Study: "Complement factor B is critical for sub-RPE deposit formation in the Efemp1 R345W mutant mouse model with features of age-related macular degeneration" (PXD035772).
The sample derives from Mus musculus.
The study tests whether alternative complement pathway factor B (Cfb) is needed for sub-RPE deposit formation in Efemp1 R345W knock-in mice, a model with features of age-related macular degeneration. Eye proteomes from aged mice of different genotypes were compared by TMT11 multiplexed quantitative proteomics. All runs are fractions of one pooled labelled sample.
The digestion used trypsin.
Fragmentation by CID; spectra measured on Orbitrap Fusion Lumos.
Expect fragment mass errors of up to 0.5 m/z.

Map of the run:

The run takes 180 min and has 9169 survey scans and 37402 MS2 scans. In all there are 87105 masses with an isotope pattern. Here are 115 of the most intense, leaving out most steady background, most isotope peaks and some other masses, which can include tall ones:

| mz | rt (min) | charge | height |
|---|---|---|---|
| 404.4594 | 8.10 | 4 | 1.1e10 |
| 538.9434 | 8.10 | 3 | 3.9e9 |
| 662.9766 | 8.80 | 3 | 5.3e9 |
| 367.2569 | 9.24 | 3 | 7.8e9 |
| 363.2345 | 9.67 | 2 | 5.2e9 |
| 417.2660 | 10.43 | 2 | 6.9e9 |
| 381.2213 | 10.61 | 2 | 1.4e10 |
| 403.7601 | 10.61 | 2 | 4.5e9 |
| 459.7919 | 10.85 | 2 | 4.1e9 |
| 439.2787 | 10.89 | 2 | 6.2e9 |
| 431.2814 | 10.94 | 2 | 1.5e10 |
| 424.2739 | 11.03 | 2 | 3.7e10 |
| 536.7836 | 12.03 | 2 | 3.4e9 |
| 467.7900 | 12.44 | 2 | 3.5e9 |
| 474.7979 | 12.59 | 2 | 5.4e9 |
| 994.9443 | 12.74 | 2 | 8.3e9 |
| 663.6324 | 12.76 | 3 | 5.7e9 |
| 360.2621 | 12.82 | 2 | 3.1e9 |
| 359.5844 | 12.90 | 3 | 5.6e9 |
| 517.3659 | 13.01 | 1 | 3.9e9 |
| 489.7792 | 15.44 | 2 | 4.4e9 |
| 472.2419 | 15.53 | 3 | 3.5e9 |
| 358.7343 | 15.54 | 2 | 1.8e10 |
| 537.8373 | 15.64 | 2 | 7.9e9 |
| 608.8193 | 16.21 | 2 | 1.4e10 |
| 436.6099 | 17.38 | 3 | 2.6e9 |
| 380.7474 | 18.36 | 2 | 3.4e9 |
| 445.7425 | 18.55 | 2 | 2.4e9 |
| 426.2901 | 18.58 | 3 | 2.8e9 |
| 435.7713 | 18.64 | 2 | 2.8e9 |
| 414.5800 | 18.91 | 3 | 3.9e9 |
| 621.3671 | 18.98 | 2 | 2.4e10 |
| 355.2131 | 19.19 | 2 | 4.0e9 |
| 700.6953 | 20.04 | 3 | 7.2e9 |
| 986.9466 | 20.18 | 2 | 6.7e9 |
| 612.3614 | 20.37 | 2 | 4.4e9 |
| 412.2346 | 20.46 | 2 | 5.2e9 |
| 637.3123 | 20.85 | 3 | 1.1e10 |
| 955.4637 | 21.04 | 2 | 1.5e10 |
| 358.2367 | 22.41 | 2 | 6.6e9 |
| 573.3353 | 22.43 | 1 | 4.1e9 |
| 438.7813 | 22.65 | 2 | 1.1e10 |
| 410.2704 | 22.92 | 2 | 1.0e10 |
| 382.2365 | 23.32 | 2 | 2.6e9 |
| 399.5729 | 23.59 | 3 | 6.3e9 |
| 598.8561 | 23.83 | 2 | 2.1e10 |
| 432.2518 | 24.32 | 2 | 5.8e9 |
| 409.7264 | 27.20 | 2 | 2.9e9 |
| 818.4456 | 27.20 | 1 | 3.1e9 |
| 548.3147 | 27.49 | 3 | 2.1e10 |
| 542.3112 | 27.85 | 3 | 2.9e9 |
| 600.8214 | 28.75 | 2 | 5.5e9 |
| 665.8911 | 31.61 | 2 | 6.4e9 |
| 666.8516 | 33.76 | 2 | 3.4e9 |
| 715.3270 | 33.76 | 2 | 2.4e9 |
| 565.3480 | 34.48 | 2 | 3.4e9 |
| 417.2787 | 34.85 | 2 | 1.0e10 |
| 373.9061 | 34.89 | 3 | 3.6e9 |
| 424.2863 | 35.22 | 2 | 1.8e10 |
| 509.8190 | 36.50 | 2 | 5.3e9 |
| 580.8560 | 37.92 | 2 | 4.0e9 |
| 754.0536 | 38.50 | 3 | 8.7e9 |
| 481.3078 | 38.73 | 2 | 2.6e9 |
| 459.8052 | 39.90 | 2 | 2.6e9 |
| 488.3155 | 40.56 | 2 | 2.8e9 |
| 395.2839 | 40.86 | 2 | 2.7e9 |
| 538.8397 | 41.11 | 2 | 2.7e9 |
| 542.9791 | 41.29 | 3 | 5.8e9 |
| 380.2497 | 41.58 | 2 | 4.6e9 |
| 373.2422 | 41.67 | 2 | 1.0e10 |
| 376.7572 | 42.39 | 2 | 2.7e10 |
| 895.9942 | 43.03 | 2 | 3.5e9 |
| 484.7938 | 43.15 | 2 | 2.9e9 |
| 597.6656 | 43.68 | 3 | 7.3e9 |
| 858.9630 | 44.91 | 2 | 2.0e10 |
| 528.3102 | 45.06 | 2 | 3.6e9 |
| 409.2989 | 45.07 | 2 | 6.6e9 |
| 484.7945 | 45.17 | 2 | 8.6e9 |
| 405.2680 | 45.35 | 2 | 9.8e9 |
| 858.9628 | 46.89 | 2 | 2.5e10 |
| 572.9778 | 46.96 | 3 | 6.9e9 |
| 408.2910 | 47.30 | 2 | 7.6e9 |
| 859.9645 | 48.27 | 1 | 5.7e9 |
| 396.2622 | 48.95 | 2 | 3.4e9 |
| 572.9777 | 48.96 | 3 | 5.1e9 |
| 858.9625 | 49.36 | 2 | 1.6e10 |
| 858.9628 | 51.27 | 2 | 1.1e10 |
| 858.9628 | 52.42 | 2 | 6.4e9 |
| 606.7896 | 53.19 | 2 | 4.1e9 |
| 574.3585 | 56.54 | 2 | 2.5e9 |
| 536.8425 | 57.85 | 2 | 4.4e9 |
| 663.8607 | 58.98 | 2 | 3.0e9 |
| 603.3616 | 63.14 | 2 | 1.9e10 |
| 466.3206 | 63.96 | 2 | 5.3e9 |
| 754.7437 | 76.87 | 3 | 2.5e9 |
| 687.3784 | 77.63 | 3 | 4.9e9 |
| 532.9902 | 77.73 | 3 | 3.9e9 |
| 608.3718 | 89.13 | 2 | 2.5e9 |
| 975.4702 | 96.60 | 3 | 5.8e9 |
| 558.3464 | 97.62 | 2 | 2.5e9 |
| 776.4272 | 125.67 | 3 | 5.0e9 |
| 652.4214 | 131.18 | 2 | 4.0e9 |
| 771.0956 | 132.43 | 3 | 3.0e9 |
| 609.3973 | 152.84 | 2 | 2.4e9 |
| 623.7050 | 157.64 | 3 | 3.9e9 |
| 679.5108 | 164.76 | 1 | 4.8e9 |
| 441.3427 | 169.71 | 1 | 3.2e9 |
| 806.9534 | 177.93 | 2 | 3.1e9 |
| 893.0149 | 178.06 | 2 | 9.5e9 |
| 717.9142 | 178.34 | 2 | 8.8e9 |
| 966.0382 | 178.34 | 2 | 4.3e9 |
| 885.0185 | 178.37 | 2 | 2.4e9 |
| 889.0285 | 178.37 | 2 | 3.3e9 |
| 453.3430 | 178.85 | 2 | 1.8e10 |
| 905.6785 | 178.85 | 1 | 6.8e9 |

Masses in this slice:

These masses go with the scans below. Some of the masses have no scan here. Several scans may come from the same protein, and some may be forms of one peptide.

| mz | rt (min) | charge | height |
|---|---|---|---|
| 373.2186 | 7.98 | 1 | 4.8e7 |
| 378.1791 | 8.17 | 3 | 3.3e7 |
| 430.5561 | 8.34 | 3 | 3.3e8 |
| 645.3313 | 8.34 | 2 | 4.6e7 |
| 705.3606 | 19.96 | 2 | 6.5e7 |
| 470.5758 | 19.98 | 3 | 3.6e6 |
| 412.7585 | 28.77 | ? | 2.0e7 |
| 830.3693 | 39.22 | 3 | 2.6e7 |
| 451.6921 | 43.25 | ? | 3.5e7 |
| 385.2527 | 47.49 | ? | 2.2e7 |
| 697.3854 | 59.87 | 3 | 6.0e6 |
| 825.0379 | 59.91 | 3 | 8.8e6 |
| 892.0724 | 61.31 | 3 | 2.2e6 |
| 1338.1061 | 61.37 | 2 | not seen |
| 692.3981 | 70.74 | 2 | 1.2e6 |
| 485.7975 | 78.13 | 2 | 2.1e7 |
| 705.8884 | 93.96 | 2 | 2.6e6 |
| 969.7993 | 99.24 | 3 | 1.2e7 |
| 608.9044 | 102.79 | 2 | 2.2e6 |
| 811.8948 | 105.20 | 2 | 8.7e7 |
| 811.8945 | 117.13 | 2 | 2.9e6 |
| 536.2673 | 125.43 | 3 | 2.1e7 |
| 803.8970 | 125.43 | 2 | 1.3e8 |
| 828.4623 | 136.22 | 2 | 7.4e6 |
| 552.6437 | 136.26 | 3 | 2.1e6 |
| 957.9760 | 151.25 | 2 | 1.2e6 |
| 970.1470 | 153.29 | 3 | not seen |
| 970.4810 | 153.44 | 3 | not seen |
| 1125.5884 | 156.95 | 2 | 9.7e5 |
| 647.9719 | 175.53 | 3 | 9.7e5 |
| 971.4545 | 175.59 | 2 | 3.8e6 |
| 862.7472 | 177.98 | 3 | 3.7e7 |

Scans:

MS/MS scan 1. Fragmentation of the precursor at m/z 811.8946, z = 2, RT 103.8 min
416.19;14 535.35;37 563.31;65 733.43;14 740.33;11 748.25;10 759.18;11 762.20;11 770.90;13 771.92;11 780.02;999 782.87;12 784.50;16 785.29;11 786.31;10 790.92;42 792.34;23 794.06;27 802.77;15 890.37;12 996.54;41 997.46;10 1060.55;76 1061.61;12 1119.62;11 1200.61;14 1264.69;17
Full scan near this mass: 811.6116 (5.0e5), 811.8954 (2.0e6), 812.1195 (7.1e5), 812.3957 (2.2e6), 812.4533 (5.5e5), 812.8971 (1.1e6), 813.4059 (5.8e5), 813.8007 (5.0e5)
Ranking:
  [+229.1629]-EGFP[+15.9949]GPP[+15.9949]GFM[+15.9949]GPR - 0.25
  [+229.1629]-EGFP[+15.9949]GP[+15.9949]P[+15.9949]GFMGPR - 0.05
Positional isomers that this scan does not fully resolve.
Assignments for the first candidate:
1060.55: y10
563.31: b3
535.35: a3
1061.61: y10 13C

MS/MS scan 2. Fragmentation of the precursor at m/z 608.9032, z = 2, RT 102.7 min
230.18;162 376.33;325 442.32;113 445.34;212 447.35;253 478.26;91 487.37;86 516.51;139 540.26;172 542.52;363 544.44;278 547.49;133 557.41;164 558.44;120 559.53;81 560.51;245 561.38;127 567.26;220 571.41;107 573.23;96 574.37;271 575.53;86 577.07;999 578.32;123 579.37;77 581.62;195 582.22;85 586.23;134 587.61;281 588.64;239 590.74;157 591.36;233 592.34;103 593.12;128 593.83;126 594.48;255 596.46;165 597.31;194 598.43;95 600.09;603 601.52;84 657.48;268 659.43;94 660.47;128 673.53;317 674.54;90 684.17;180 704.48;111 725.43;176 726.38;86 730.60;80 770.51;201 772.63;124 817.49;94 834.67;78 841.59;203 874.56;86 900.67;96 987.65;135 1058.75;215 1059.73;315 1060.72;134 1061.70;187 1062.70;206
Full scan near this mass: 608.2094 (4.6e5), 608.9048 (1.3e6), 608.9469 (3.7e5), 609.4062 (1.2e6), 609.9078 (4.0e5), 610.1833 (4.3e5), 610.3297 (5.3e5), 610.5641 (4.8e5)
Ranking:
  [+229.1629]-SQVLLAK[+229.1629] - 0.99
Assignments:
376.33: y1
447.35: y2
560.51: y3
673.53: y4
772.63: y5
900.67: y6
445.34: b2
544.44: b3
657.48: b4
770.51: b5
841.59: b6
542.52: y3-H2O
600.09: precursor-H2O^2
674.54: y4 13C

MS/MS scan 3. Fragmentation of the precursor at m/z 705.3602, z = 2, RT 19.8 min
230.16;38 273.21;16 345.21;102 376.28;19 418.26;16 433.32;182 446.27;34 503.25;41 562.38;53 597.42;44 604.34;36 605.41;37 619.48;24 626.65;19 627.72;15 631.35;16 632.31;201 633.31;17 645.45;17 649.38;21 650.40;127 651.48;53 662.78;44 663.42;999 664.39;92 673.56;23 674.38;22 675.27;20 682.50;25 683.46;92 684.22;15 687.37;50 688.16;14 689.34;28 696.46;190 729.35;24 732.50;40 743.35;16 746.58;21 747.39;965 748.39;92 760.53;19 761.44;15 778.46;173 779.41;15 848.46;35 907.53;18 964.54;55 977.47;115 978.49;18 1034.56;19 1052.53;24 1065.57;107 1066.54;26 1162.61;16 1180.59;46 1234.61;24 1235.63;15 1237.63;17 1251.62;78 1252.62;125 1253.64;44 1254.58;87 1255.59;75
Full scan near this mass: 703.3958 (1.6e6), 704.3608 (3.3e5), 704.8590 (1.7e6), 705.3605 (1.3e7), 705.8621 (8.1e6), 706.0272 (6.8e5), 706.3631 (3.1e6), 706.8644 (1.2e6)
Ranking:
  [+229.1629]-DTGEN[+0.9840]TEGK[+229.1629] - 0.99
Assignments:
376.28: y1
433.32: y2
562.38: y3
663.42: y4
778.46: y5
964.54: y7
1065.57: y8
345.21: b1
446.27: b2
503.25: b3
632.31: b4
747.39: b5
848.46: b6
977.47: b7
645.45: y4-H2O
729.35: b5-H2O
418.26: a2
604.34: a4
696.46: precursor-H2O^2
633.31: b4 13C
664.39: y4 13C
748.39: b5 13C
779.41: y5 13C
978.49: b7 13C
1066.54: y8 13C

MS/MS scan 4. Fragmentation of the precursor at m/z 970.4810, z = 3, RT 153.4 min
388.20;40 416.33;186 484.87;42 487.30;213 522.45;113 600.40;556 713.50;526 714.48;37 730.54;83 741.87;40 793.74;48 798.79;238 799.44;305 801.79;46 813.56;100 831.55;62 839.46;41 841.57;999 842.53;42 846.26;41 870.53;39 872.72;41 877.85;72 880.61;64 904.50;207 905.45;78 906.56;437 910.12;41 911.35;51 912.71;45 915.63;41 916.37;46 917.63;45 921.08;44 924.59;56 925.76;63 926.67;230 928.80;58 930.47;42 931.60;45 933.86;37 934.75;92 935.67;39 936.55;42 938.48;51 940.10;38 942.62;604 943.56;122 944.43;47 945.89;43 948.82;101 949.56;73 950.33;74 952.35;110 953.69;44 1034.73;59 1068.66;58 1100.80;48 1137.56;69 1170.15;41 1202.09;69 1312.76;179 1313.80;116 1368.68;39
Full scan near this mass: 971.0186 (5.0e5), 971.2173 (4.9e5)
Ranking:
  [+229.1629]-EK[+229.1629]DPDMFC[+57.0215]DPFTSSTTTNK[+229.1629] at M+1 - 0.60
Assignments:
880.61: y6
1068.66: y8
1312.76: y10
831.55: b3
416.33: b3^2
522.45: b5^2
798.79: b9^2
921.08: b11^2
949.56: y7-H2O
813.56: b3-H2O
1313.80: y10 13C

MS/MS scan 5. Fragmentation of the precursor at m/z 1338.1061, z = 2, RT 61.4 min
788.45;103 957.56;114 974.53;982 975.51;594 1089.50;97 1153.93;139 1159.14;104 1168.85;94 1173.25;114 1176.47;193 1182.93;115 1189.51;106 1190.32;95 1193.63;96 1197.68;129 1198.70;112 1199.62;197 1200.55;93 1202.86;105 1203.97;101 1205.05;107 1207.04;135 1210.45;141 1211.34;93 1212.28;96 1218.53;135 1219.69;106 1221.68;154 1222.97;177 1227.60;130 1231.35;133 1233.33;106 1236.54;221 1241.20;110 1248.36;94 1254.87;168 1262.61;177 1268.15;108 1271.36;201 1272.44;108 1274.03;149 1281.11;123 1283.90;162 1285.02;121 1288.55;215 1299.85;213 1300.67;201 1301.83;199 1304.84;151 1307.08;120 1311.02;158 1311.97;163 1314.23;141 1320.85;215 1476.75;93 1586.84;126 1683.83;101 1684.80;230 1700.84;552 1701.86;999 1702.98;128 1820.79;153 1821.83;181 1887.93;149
Ranking:
  [+229.1629]-NGPLNESQEEEEDGEQGSNLNR at M+1 - 0.80
  [+229.1629]-N[+0.9840]GPLNESQEEEEDGEQGSNLNR - 0.05
A deamidated peptide is hard to tell from a heavier isotope of the unmodified one.
Assignments for the first candidate:
788.45: y7
974.53: y9
1089.50: y10
1218.53: y11
1476.75: y13
1820.79: y16
1700.84: b13
957.56: y9-NH3
1683.83: b13-NH3
975.51: y9 13C
1219.69: y11 13C
1821.83: y16 13C

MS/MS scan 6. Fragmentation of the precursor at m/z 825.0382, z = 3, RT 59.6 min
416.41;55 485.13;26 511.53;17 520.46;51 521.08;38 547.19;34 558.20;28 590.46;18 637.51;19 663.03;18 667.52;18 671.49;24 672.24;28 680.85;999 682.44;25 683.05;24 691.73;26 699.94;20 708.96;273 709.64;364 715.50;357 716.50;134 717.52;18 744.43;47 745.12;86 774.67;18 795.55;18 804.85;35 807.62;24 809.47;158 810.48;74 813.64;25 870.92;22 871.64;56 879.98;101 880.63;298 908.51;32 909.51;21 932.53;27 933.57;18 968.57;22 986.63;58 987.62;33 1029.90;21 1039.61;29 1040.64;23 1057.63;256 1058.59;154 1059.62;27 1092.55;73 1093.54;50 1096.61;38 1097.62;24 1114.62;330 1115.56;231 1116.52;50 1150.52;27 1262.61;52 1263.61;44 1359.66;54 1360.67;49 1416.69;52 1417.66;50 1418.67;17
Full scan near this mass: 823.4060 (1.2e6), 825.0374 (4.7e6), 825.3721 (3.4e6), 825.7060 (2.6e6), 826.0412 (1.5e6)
Ranking:
  [+229.1629]-GEP[+15.9949]GEP[+15.9949]GTAGPP[+15.9949]GPSVGDEDSMR - 0.70
Assignments:
809.47: y7
908.51: y8
1092.55: y10
1262.61: y12
1359.66: y13
1416.69: y14
708.96: y14^2
744.43: y15^2
879.98: y18^2
416.41: b2
715.50: b5
986.63: b8
1057.63: b9
1114.62: b10
699.94: y14-H2O^2
968.57: b8-H2O
1039.61: b9-H2O
1096.61: b10-H2O
682.44: b13-H2O^2
716.50: b5 13C
909.51: y8 13C
987.62: b8 13C
1040.64: b9-H2O 13C
1058.59: b9 13C
1093.54: y10 13C
1097.62: b10-H2O 13C
1115.56: b10 13C
1263.61: y12 13C
1360.67: y13 13C
1417.66: y14 13C

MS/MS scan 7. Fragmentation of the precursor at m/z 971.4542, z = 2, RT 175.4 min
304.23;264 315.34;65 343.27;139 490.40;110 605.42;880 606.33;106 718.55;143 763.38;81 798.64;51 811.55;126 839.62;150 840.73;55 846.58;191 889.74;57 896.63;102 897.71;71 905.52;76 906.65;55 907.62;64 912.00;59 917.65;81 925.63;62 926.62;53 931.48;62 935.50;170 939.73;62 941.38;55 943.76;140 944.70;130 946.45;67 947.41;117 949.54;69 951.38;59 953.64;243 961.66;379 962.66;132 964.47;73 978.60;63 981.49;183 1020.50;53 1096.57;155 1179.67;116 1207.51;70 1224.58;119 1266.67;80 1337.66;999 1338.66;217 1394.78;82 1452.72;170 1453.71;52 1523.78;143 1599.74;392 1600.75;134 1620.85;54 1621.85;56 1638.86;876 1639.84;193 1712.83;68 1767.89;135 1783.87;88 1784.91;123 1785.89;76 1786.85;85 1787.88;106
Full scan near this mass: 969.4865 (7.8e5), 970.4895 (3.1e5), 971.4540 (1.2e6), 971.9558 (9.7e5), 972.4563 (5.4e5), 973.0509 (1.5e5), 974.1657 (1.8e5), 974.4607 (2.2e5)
Ranking:
  [+229.1629]-IFDLQDW[+31.9898]SQEDER - 0.90
Assignments:
304.23: y2
763.38: y6
981.49: y7
1096.57: y8
1224.58: y9
1337.66: y10
1452.72: y11
1599.74: y12
343.27: b1
490.40: b2
605.42: b3
718.55: b4
846.58: b5
961.66: b6
1179.67: b7
1266.67: b8
1394.78: b9
1523.78: b10
1638.86: b11
1767.89: b12
964.47: y7-NH3
1207.51: y9-NH3
1620.85: b11-H2O
315.34: a1
606.33: b3 13C
1338.66: y10 13C
1453.71: y11 13C
1600.75: y12 13C
1639.84: b11 13C

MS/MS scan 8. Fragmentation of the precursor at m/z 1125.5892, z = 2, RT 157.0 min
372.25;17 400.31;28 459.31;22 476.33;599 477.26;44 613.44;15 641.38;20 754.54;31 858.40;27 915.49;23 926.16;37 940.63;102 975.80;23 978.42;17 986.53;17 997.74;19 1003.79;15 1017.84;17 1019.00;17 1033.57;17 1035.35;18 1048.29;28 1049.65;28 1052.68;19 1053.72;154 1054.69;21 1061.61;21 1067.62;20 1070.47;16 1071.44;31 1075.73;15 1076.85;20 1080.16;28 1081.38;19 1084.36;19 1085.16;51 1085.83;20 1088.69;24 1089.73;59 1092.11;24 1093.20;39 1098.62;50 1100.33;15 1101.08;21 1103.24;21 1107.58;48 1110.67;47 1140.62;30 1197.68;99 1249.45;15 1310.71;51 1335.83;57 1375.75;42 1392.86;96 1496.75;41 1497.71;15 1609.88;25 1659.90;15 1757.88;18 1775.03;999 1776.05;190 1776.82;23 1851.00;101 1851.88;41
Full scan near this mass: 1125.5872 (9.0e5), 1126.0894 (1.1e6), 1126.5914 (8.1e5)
Ranking:
  [+229.1629]-GLP[+15.9949]GALGEIGPQGPP[+15.9949]GDPGFR - 0.65
Assignments:
476.33: y4
858.40: y8
915.49: y9
1140.62: y11
1197.68: y12
1310.71: y13
1496.75: y15
1609.88: y16
1851.00: y19
926.16: y19^2
400.31: b2
641.38: b5
754.54: b6
940.63: b8
1053.72: b9
1110.67: b10
1335.83: b12
1392.86: b13
1775.03: b17
459.31: y4-NH3
1375.75: b13-NH3
477.26: y4 13C
1054.69: b9 13C
1497.71: y15 13C
1776.05: b17 13C
1851.88: y19 13C

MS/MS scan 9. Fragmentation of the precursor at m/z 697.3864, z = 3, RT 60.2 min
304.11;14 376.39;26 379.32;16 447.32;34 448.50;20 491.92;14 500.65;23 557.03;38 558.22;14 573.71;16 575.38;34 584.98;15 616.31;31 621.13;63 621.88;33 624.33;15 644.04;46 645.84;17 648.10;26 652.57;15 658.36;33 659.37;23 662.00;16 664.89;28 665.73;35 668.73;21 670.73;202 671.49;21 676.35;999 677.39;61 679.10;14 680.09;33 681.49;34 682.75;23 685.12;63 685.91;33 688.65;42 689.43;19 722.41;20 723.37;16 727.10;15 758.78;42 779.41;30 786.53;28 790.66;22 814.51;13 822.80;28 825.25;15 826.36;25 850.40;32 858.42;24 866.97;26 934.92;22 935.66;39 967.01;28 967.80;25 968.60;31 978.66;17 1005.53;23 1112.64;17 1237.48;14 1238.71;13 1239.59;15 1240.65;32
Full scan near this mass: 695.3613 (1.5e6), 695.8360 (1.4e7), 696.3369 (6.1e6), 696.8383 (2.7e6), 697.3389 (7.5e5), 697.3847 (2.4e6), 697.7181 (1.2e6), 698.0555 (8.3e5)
Ranking:
  [+229.1629]-ERLEQNLQQM[+15.9949]QAK[+229.1629] - 0.99
Assignments:
376.39: y1
447.32: y2
575.38: y3
850.40: y5
1112.64: b7
557.03: b7^2
1240.65: b8
621.13: b8^2
685.12: b9^2
676.35: b9-H2O^2 or b9-NH3^2

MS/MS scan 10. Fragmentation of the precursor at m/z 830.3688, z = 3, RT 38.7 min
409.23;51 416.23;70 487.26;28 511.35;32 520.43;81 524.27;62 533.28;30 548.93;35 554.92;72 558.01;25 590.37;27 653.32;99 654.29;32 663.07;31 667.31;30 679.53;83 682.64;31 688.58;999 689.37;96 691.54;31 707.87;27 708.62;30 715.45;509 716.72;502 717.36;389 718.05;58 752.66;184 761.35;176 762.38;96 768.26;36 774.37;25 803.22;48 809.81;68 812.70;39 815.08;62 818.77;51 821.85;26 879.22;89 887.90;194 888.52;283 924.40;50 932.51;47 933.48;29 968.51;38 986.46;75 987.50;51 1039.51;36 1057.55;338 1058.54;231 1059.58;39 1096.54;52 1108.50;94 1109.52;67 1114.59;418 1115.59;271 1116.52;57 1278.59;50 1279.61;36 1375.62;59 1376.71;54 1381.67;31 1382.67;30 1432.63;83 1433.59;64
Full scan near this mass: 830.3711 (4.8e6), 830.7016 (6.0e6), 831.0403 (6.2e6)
Ranking:
  [+229.1629]-GEP[+15.9949]GEP[+15.9949]GTAGPP[+15.9949]GPSVGDEDSM[+15.9949]R - 0.70
Assignments:
409.23: y3
524.27: y4
653.32: y5
768.26: y6
924.40: y8
1108.50: y10
554.92: y10^2
1278.59: y12
1375.62: y13
688.58: y13^2
1432.63: y14
716.72: y14^2
752.66: y15^2
887.90: y18^2
416.23: b2
715.45: b5
986.46: b8
1057.55: b9
1114.59: b10
1381.67: b13
691.54: b13^2
679.53: y13-H2O^2
511.35: b3-H2O
968.51: b8-H2O
1039.51: b9-H2O
1096.54: b10-H2O
774.37: b15-H2O^2
879.22: y18-H2O^2 or y18-NH3^2
654.29: y5 13C
987.50: b8 13C
1058.54: b9 13C
1109.52: y10 13C
1115.59: b10 13C
1279.61: y12 13C
1376.71: y13 13C
1382.67: b13 13C
1433.59: y14 13C

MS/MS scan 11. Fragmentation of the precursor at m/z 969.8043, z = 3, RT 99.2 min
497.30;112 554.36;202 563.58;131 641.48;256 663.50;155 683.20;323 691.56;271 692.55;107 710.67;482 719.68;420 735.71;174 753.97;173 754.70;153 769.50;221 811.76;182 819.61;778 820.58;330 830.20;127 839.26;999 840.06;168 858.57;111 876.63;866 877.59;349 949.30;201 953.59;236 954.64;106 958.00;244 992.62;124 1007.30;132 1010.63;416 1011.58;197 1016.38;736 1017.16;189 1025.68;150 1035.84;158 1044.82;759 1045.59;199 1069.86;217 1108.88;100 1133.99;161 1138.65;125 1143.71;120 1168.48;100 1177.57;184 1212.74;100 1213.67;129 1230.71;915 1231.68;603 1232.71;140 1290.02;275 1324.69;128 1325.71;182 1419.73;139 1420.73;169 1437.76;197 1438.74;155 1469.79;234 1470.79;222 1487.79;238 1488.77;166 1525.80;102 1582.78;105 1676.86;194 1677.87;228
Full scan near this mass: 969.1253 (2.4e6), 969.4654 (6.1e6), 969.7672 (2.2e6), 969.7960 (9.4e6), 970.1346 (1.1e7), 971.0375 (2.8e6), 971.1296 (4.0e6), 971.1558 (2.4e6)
Ranking: no peptide assigned

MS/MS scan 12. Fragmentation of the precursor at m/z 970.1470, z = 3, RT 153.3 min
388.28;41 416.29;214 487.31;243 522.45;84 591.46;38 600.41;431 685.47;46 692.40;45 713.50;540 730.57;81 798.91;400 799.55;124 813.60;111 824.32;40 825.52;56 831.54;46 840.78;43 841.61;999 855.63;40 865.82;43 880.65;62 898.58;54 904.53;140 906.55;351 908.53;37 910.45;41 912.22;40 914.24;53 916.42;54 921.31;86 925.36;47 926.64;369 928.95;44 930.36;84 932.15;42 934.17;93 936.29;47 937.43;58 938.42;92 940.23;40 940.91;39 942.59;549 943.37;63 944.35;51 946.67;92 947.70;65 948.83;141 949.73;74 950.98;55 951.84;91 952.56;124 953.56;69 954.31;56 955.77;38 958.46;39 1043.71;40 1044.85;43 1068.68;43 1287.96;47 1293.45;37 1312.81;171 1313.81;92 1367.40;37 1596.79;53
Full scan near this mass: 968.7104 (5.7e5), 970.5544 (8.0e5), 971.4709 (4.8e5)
Ranking:
  [+229.1629]-EK[+229.1629]DPDMFC[+57.0215]DPFTSSTTTNK[+229.1629] - 0.90
Assignments:
591.46: y3
692.40: y4
880.65: y6
1068.68: y8
1312.81: y10
831.54: b3
416.29: b3^2
1043.71: b5
522.45: b5^2
1596.79: b9
798.91: b9^2
921.31: b11^2
813.60: b3-H2O
910.45: b4-H2O
1313.81: y10 13C

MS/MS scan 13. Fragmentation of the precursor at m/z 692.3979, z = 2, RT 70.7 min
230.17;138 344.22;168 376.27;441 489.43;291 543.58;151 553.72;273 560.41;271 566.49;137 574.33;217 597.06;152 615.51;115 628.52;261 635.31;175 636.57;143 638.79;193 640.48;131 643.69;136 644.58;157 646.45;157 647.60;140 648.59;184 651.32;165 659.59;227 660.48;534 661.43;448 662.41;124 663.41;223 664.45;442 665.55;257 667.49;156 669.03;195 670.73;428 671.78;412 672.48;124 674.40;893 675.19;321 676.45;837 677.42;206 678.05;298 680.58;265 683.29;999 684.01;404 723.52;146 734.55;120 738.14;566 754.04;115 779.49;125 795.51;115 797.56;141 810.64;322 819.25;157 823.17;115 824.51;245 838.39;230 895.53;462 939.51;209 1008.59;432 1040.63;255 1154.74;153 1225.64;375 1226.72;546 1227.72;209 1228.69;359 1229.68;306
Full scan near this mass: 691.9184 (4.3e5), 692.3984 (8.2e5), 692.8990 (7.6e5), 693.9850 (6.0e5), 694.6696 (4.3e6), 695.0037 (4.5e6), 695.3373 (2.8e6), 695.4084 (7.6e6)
Ranking:
  [+229.1629]-NTESYAIK[+229.1629] - 0.99
Assignments:
376.27: y1
489.43: y2
560.41: y3
723.52: y4
810.64: y5
939.51: y6
1040.63: y7
344.22: b1
574.33: b3
824.51: b5
895.53: b6
1008.59: b7
683.29: precursor-H2O^2

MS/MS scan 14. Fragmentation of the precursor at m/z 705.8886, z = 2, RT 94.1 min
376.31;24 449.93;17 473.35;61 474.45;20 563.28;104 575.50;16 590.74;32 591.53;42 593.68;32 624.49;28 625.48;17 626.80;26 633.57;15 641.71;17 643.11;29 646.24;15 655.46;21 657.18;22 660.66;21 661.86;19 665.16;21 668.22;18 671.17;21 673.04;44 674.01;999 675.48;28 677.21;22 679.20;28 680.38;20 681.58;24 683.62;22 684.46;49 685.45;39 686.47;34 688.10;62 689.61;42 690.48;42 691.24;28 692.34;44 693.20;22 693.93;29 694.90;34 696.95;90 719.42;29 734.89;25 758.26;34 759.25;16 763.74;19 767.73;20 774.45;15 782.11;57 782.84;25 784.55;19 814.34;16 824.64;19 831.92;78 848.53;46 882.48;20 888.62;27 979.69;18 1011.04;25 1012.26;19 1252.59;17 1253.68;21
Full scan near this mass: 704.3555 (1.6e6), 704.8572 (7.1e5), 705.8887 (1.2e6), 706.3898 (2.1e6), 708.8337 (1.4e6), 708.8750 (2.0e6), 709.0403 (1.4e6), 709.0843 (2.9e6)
Ranking:
  [+229.1629]-FADEPVM[+15.9949]K[+229.1629] - 0.90
Assignments:
376.31: y1
719.42: y4
848.53: y5
563.28: b3
692.34: b4
888.62: b6
696.95: precursor-H2O^2
693.20: b4 13C

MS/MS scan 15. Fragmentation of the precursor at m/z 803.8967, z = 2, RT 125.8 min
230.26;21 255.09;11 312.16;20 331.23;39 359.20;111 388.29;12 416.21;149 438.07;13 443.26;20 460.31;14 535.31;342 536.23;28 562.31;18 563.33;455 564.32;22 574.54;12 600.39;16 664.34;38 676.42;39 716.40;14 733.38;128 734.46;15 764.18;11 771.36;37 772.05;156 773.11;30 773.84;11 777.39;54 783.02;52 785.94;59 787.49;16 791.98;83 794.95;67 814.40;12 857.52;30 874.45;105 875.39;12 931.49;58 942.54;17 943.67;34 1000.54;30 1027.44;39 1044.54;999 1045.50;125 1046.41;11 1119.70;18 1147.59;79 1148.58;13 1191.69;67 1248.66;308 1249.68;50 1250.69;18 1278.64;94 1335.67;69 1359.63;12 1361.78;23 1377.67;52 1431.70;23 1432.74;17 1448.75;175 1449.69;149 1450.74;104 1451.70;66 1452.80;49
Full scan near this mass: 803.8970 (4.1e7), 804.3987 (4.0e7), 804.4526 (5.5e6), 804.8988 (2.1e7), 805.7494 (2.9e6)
Ranking:
  [+229.1629]-EGFP[+15.9949]GPP[+15.9949]GFMGPR - 0.90
Assignments:
460.31: y4
664.34: y6
777.39: y7
874.45: y8
931.49: y9
1044.54: y10
1191.69: y11
1248.66: y12
359.20: b1
416.21: b2
563.33: b3
676.42: b4
733.38: b5
943.67: b7
1000.54: b8
1147.59: b9
1278.64: b10
1335.67: b11
312.16: y3-NH3
857.52: y8-NH3
1027.44: y10-NH3
331.23: a1
388.29: a2
535.31: a3
794.95: precursor-H2O^2
564.32: b3 13C
734.46: b5 13C
875.39: y8 13C
1045.50: y10 13C
1148.58: b9 13C
1249.68: y12 13C

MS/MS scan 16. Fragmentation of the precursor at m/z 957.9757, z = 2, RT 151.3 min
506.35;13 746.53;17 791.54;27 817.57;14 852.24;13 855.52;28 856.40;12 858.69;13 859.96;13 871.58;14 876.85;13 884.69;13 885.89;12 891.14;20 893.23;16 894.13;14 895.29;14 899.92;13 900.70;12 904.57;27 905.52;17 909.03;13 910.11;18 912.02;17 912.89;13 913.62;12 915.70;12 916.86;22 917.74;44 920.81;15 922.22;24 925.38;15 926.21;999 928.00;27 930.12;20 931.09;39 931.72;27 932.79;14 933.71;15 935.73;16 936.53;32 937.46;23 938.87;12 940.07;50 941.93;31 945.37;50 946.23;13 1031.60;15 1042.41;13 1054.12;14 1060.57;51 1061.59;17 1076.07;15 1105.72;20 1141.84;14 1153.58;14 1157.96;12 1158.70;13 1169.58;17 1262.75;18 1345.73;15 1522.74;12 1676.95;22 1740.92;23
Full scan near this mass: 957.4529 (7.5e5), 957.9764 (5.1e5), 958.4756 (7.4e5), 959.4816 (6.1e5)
Ranking:
  [+229.1629]-YLM[+15.9949]SDENAPVFLDR - 0.90
Assignments:
931.72: y8
1060.57: y9
855.52: b5
1740.92: b13
856.40: b5 13C
932.79: y8 13C
1061.59: y9 13C

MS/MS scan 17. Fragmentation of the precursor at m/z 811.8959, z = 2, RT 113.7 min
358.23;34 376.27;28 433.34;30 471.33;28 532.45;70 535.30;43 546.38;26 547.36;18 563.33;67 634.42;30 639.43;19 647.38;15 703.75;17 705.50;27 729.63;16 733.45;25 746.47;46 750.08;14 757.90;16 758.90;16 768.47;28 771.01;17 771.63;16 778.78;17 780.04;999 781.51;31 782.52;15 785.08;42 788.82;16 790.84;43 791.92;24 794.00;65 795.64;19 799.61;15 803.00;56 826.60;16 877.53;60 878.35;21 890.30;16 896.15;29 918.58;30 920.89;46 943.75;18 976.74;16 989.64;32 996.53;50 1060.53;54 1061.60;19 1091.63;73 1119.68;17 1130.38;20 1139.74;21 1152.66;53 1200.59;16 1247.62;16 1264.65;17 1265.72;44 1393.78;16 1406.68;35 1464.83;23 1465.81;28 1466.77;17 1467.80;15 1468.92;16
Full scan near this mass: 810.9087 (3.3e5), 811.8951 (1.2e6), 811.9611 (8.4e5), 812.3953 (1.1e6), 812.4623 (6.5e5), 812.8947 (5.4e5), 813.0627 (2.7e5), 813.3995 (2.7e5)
Ranking: no peptide assigned

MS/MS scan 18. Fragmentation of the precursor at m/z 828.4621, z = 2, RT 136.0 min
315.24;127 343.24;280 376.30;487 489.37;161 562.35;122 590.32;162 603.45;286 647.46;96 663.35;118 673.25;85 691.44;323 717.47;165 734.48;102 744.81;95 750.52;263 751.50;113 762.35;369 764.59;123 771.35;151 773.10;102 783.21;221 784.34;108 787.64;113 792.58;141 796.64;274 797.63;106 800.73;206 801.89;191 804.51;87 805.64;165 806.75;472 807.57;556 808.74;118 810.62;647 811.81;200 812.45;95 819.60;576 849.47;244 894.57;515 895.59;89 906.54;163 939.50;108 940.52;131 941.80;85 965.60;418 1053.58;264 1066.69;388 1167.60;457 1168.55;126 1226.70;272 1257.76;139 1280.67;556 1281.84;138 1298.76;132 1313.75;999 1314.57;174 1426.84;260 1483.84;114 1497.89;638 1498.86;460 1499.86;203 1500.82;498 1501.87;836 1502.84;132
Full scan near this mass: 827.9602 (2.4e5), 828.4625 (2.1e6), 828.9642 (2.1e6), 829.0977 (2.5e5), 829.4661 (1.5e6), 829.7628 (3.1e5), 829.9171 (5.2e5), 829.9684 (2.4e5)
Ranking:
  [+229.1629]-LSC[+57.0215]TASGFNIK[+229.1629] - 0.99
Assignments:
376.30: y1
489.37: y2
603.45: y3
750.52: y4
807.57: y5
894.57: y6
965.60: y7
1066.69: y8
1226.70: y9
1313.75: y10
343.24: b1
590.32: b3
691.44: b4
762.35: b5
849.47: b6
906.54: b7
1053.58: b8
1167.60: b9
1280.67: b10
315.24: a1
562.35: a3
663.35: a4
734.48: a5
819.60: precursor-H2O^2
751.50: y4 13C
808.74: y5 13C
895.59: y6 13C
1168.55: b9 13C
1281.84: b10 13C
1314.57: y10 13C

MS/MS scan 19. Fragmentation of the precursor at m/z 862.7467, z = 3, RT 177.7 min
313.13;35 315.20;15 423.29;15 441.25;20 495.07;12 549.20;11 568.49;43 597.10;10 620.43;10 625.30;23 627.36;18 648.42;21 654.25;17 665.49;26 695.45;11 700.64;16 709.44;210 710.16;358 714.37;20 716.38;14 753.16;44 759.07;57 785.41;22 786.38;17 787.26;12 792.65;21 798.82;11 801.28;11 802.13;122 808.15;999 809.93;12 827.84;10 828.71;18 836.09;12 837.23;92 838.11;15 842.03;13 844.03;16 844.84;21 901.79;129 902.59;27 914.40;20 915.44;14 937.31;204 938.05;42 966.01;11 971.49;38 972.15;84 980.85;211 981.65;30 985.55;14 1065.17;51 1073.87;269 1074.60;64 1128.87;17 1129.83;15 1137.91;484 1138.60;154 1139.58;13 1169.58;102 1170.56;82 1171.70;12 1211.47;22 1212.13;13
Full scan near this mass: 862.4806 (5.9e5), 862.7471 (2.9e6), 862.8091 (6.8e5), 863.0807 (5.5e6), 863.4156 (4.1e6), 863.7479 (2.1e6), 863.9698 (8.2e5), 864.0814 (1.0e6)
Ranking:
  [+229.1629]-VQHAPPEM[+15.9949]GPQPSAEASWQFF - 0.80
  [+229.1629]-VQHAPP[+15.9949]EMGPQPSAEASWQFF - 0.10
  [+229.1629]-VQHAP[+15.9949]PEMGPQPSAEASWQFF - 0.10
Positional isomers that this scan does not fully resolve.
Assignments for the first candidate:
313.13: y2
441.25: y3
714.37: y5
785.41: y6
1169.58: y10
665.49: b4
568.49: b8^2
709.44: b11^2
837.23: b14^2
901.79: b15^2
937.31: b16^2
980.85: b17^2
1073.87: b18^2
1137.91: b19^2
1211.47: b20^2
648.42: b4-NH3
792.65: b13-H2O^2
1170.56: y10 13C

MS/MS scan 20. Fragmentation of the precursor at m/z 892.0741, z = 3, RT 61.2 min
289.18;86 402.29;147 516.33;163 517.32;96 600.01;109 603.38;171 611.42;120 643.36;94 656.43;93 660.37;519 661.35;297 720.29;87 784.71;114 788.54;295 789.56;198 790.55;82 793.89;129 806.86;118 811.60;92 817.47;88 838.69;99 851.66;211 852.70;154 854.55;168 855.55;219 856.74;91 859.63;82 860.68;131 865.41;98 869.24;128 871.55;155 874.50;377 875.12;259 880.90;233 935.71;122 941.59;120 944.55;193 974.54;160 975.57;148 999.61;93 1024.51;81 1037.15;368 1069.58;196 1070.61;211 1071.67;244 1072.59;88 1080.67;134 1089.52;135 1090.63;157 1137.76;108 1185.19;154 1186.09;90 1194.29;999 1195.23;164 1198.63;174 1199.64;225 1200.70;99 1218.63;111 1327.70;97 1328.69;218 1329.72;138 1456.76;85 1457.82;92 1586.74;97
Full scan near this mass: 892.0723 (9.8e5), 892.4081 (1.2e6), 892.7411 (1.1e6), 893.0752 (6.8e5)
Ranking:
  [+229.1629]-NGPLNESQEEEEDGEQGSNLNR - 0.99
Assignments:
289.18: y2
402.29: y3
516.33: y4
603.38: y5
660.37: y6
788.54: y7
974.54: y9
1089.52: y10
1218.63: y11
1137.76: y20^2
611.42: b4
854.55: b6
941.59: b7
1069.58: b8
1198.63: b9
1327.70: b10
1456.76: b11
643.36: y6-NH3
1457.82: b11 13C

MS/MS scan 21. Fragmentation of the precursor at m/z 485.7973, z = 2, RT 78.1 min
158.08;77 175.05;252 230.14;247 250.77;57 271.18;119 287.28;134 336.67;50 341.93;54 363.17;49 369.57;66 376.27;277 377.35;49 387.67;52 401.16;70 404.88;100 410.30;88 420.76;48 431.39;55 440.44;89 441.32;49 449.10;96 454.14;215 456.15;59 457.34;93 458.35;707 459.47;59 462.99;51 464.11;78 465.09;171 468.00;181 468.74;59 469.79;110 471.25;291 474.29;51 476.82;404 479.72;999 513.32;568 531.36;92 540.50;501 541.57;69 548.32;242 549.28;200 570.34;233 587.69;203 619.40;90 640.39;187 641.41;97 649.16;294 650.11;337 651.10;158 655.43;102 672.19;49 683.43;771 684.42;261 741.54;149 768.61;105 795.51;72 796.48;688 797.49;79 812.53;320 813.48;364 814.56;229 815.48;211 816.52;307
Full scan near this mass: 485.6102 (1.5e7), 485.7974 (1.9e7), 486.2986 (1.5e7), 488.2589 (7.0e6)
Ranking:
  [+229.1629]-GPEGLLR - 0.98
Assignments:
175.05: y1
458.35: y4
684.42: y6
287.28: b1
513.32: b3
570.34: b4
683.43: b5
796.48: b6
158.08: y1-NH3
271.18: y2-NH3
655.43: a5
476.82: precursor-H2O^2
459.47: y4 13C
797.49: b6 13C

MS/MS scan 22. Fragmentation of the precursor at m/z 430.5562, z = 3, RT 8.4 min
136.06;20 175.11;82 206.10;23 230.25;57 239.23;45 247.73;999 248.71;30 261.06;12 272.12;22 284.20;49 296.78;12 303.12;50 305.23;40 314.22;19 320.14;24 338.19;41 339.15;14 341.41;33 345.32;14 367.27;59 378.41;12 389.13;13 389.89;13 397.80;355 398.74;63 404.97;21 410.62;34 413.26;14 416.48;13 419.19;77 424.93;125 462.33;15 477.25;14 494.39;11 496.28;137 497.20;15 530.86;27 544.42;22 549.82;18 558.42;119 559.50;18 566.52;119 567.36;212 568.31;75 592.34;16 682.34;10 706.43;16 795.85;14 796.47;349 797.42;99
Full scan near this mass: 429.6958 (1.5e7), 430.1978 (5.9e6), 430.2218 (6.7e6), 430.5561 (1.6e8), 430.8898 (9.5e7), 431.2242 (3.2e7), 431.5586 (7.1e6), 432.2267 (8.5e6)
Ranking:
  [+229.1629]-HEANDYRR - 0.99
Assignments:
175.11: y1
247.73: y3^2
305.23: y4^2
397.80: y6^2
367.27: b1
496.28: b2
567.36: b3
284.20: b3^2
341.41: b4^2
796.47: b5
558.42: b7^2
424.93: precursor-H2O^3
136.06: imm(Y)
497.20: b2 13C
568.31: b3 13C
797.42: b5 13C

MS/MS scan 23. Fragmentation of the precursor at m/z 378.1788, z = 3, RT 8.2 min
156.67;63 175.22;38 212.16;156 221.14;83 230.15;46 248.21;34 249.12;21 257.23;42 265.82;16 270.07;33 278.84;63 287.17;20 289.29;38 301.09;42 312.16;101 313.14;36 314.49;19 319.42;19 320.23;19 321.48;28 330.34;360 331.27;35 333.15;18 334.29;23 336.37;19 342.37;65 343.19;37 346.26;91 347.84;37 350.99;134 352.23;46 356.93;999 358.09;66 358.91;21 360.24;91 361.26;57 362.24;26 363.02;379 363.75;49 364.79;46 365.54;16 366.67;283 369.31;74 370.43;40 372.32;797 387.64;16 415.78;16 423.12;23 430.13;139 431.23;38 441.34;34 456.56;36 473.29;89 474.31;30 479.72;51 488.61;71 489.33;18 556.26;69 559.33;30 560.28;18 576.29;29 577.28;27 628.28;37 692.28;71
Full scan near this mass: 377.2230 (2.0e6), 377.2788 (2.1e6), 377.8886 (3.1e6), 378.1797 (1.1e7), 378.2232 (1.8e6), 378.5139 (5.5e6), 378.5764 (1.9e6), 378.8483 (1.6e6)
Ranking:
  [+229.1629]-AEM[+15.9949]DEHR - 0.99
Assignments:
175.22: y1
312.16: y2
441.34: y3
221.14: y3^2
556.26: y4
301.09: b1
430.13: b2
692.28: b4
372.32: precursor-H2O^3
431.23: b2 13C

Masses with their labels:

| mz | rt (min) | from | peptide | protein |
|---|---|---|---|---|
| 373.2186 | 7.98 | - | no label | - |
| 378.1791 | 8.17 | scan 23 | [+229.1629]-AEM[+15.9949]DEHR | Taok3 (or a close relative) |
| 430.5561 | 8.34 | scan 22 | [+229.1629]-HEANDYRR | Gfap |
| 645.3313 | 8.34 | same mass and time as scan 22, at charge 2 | [+229.1629]-HEANDYRR | Gfap |
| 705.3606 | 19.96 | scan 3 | [+229.1629]-DTGEN[+0.9840]TEGK[+229.1629] | Sag |
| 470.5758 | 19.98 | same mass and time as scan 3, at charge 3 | [+229.1629]-DTGEN[+0.9840]TEGK[+229.1629] | Sag |
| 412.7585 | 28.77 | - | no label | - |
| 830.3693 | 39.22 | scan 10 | [+229.1629]-GEP[+15.9949]GEP[+15.9949]GTAGPP[+15.9949]GPSVGDEDSM[+15.9949]R (uncertain) | Col4a2, if the peptide is right |
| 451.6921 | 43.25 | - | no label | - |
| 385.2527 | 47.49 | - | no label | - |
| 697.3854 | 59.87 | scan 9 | [+229.1629]-ERLEQNLQQM[+15.9949]QAK[+229.1629] | Tpr |
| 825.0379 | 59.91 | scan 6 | [+229.1629]-GEP[+15.9949]GEP[+15.9949]GTAGPP[+15.9949]GPSVGDEDSMR (uncertain) | Col4a2, if the peptide is right |
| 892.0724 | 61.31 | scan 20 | [+229.1629]-NGPLNESQEEEEDGEQGSNLNR | Taok3 |
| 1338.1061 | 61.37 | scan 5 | [+229.1629]-NGPLNESQEEEEDGEQGSNLNR at M+1 (uncertain) | Taok3 |
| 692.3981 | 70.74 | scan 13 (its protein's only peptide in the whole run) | [+229.1629]-NTESYAIK[+229.1629] | Rif1 (rests on one peptide) |
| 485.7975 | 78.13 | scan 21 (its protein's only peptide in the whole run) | [+229.1629]-GPEGLLR | Clec2l (rests on one peptide) |
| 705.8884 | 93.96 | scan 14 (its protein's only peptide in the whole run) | [+229.1629]-FADEPVM[+15.9949]K[+229.1629] | Cyp20a1 (rests on one peptide) |
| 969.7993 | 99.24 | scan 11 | no label | - |
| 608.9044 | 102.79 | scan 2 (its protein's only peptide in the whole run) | [+229.1629]-SQVLLAK[+229.1629] | Ttc21b (rests on one peptide) |
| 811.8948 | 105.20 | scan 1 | [+229.1629]-EGFP[+15.9949]GPP[+15.9949]GFM[+15.9949]GPR (only a guess) | Col4a2, if the peptide is right |
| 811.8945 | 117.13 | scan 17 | no label | - |
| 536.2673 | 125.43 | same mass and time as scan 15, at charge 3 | [+229.1629]-EGFP[+15.9949]GPP[+15.9949]GFMGPR | Col4a2 |
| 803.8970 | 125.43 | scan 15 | [+229.1629]-EGFP[+15.9949]GPP[+15.9949]GFMGPR | Col4a2 |
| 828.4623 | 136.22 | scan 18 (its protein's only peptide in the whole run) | [+229.1629]-LSC[+57.0215]TASGFNIK[+229.1629] | Igh (rests on one peptide) |
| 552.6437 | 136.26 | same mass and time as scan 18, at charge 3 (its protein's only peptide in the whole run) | [+229.1629]-LSC[+57.0215]TASGFNIK[+229.1629] | Igh (rests on one peptide) |
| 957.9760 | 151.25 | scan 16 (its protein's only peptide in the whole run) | [+229.1629]-YLM[+15.9949]SDENAPVFLDR | Plcb4 (rests on one peptide) |
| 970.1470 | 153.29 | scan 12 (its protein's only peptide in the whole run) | [+229.1629]-EK[+229.1629]DPDMFC[+57.0215]DPFTSSTTTNK[+229.1629] | Eps15 (rests on one peptide) |
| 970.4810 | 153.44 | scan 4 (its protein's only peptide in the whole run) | [+229.1629]-EK[+229.1629]DPDMFC[+57.0215]DPFTSSTTTNK[+229.1629] at M+1 (uncertain) | Eps15, if the peptide is right (rests on one peptide) |
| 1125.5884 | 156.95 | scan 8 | [+229.1629]-GLP[+15.9949]GALGEIGPQGPP[+15.9949]GDPGFR (uncertain) | Col4a2, if the peptide is right |
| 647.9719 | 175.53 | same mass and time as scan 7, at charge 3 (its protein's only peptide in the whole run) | [+229.1629]-IFDLQDW[+31.9898]SQEDER | Sucla2 (rests on one peptide) |
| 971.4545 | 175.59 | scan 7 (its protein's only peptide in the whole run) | [+229.1629]-IFDLQDW[+31.9898]SQEDER | Sucla2 (rests on one peptide) |
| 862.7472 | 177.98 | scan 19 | [+229.1629]-VQHAPPEM[+15.9949]GPQPSAEASWQFF (site uncertain) | Sag |

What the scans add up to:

- Scans 3 and 19: 2 peptides of S-arrestin (Sag, P20443). These scans cover residues 178-198 and 386-394 of its 403 residues.
- Scans 5, 20 and 23: 2 peptides of Serine/threonine-protein kinase TAO3 (Taok3, Q8BYC6). These scans cover residues 318-339 and 484-490 of its 898 residues. 1 of the peptides could also come from a close relative.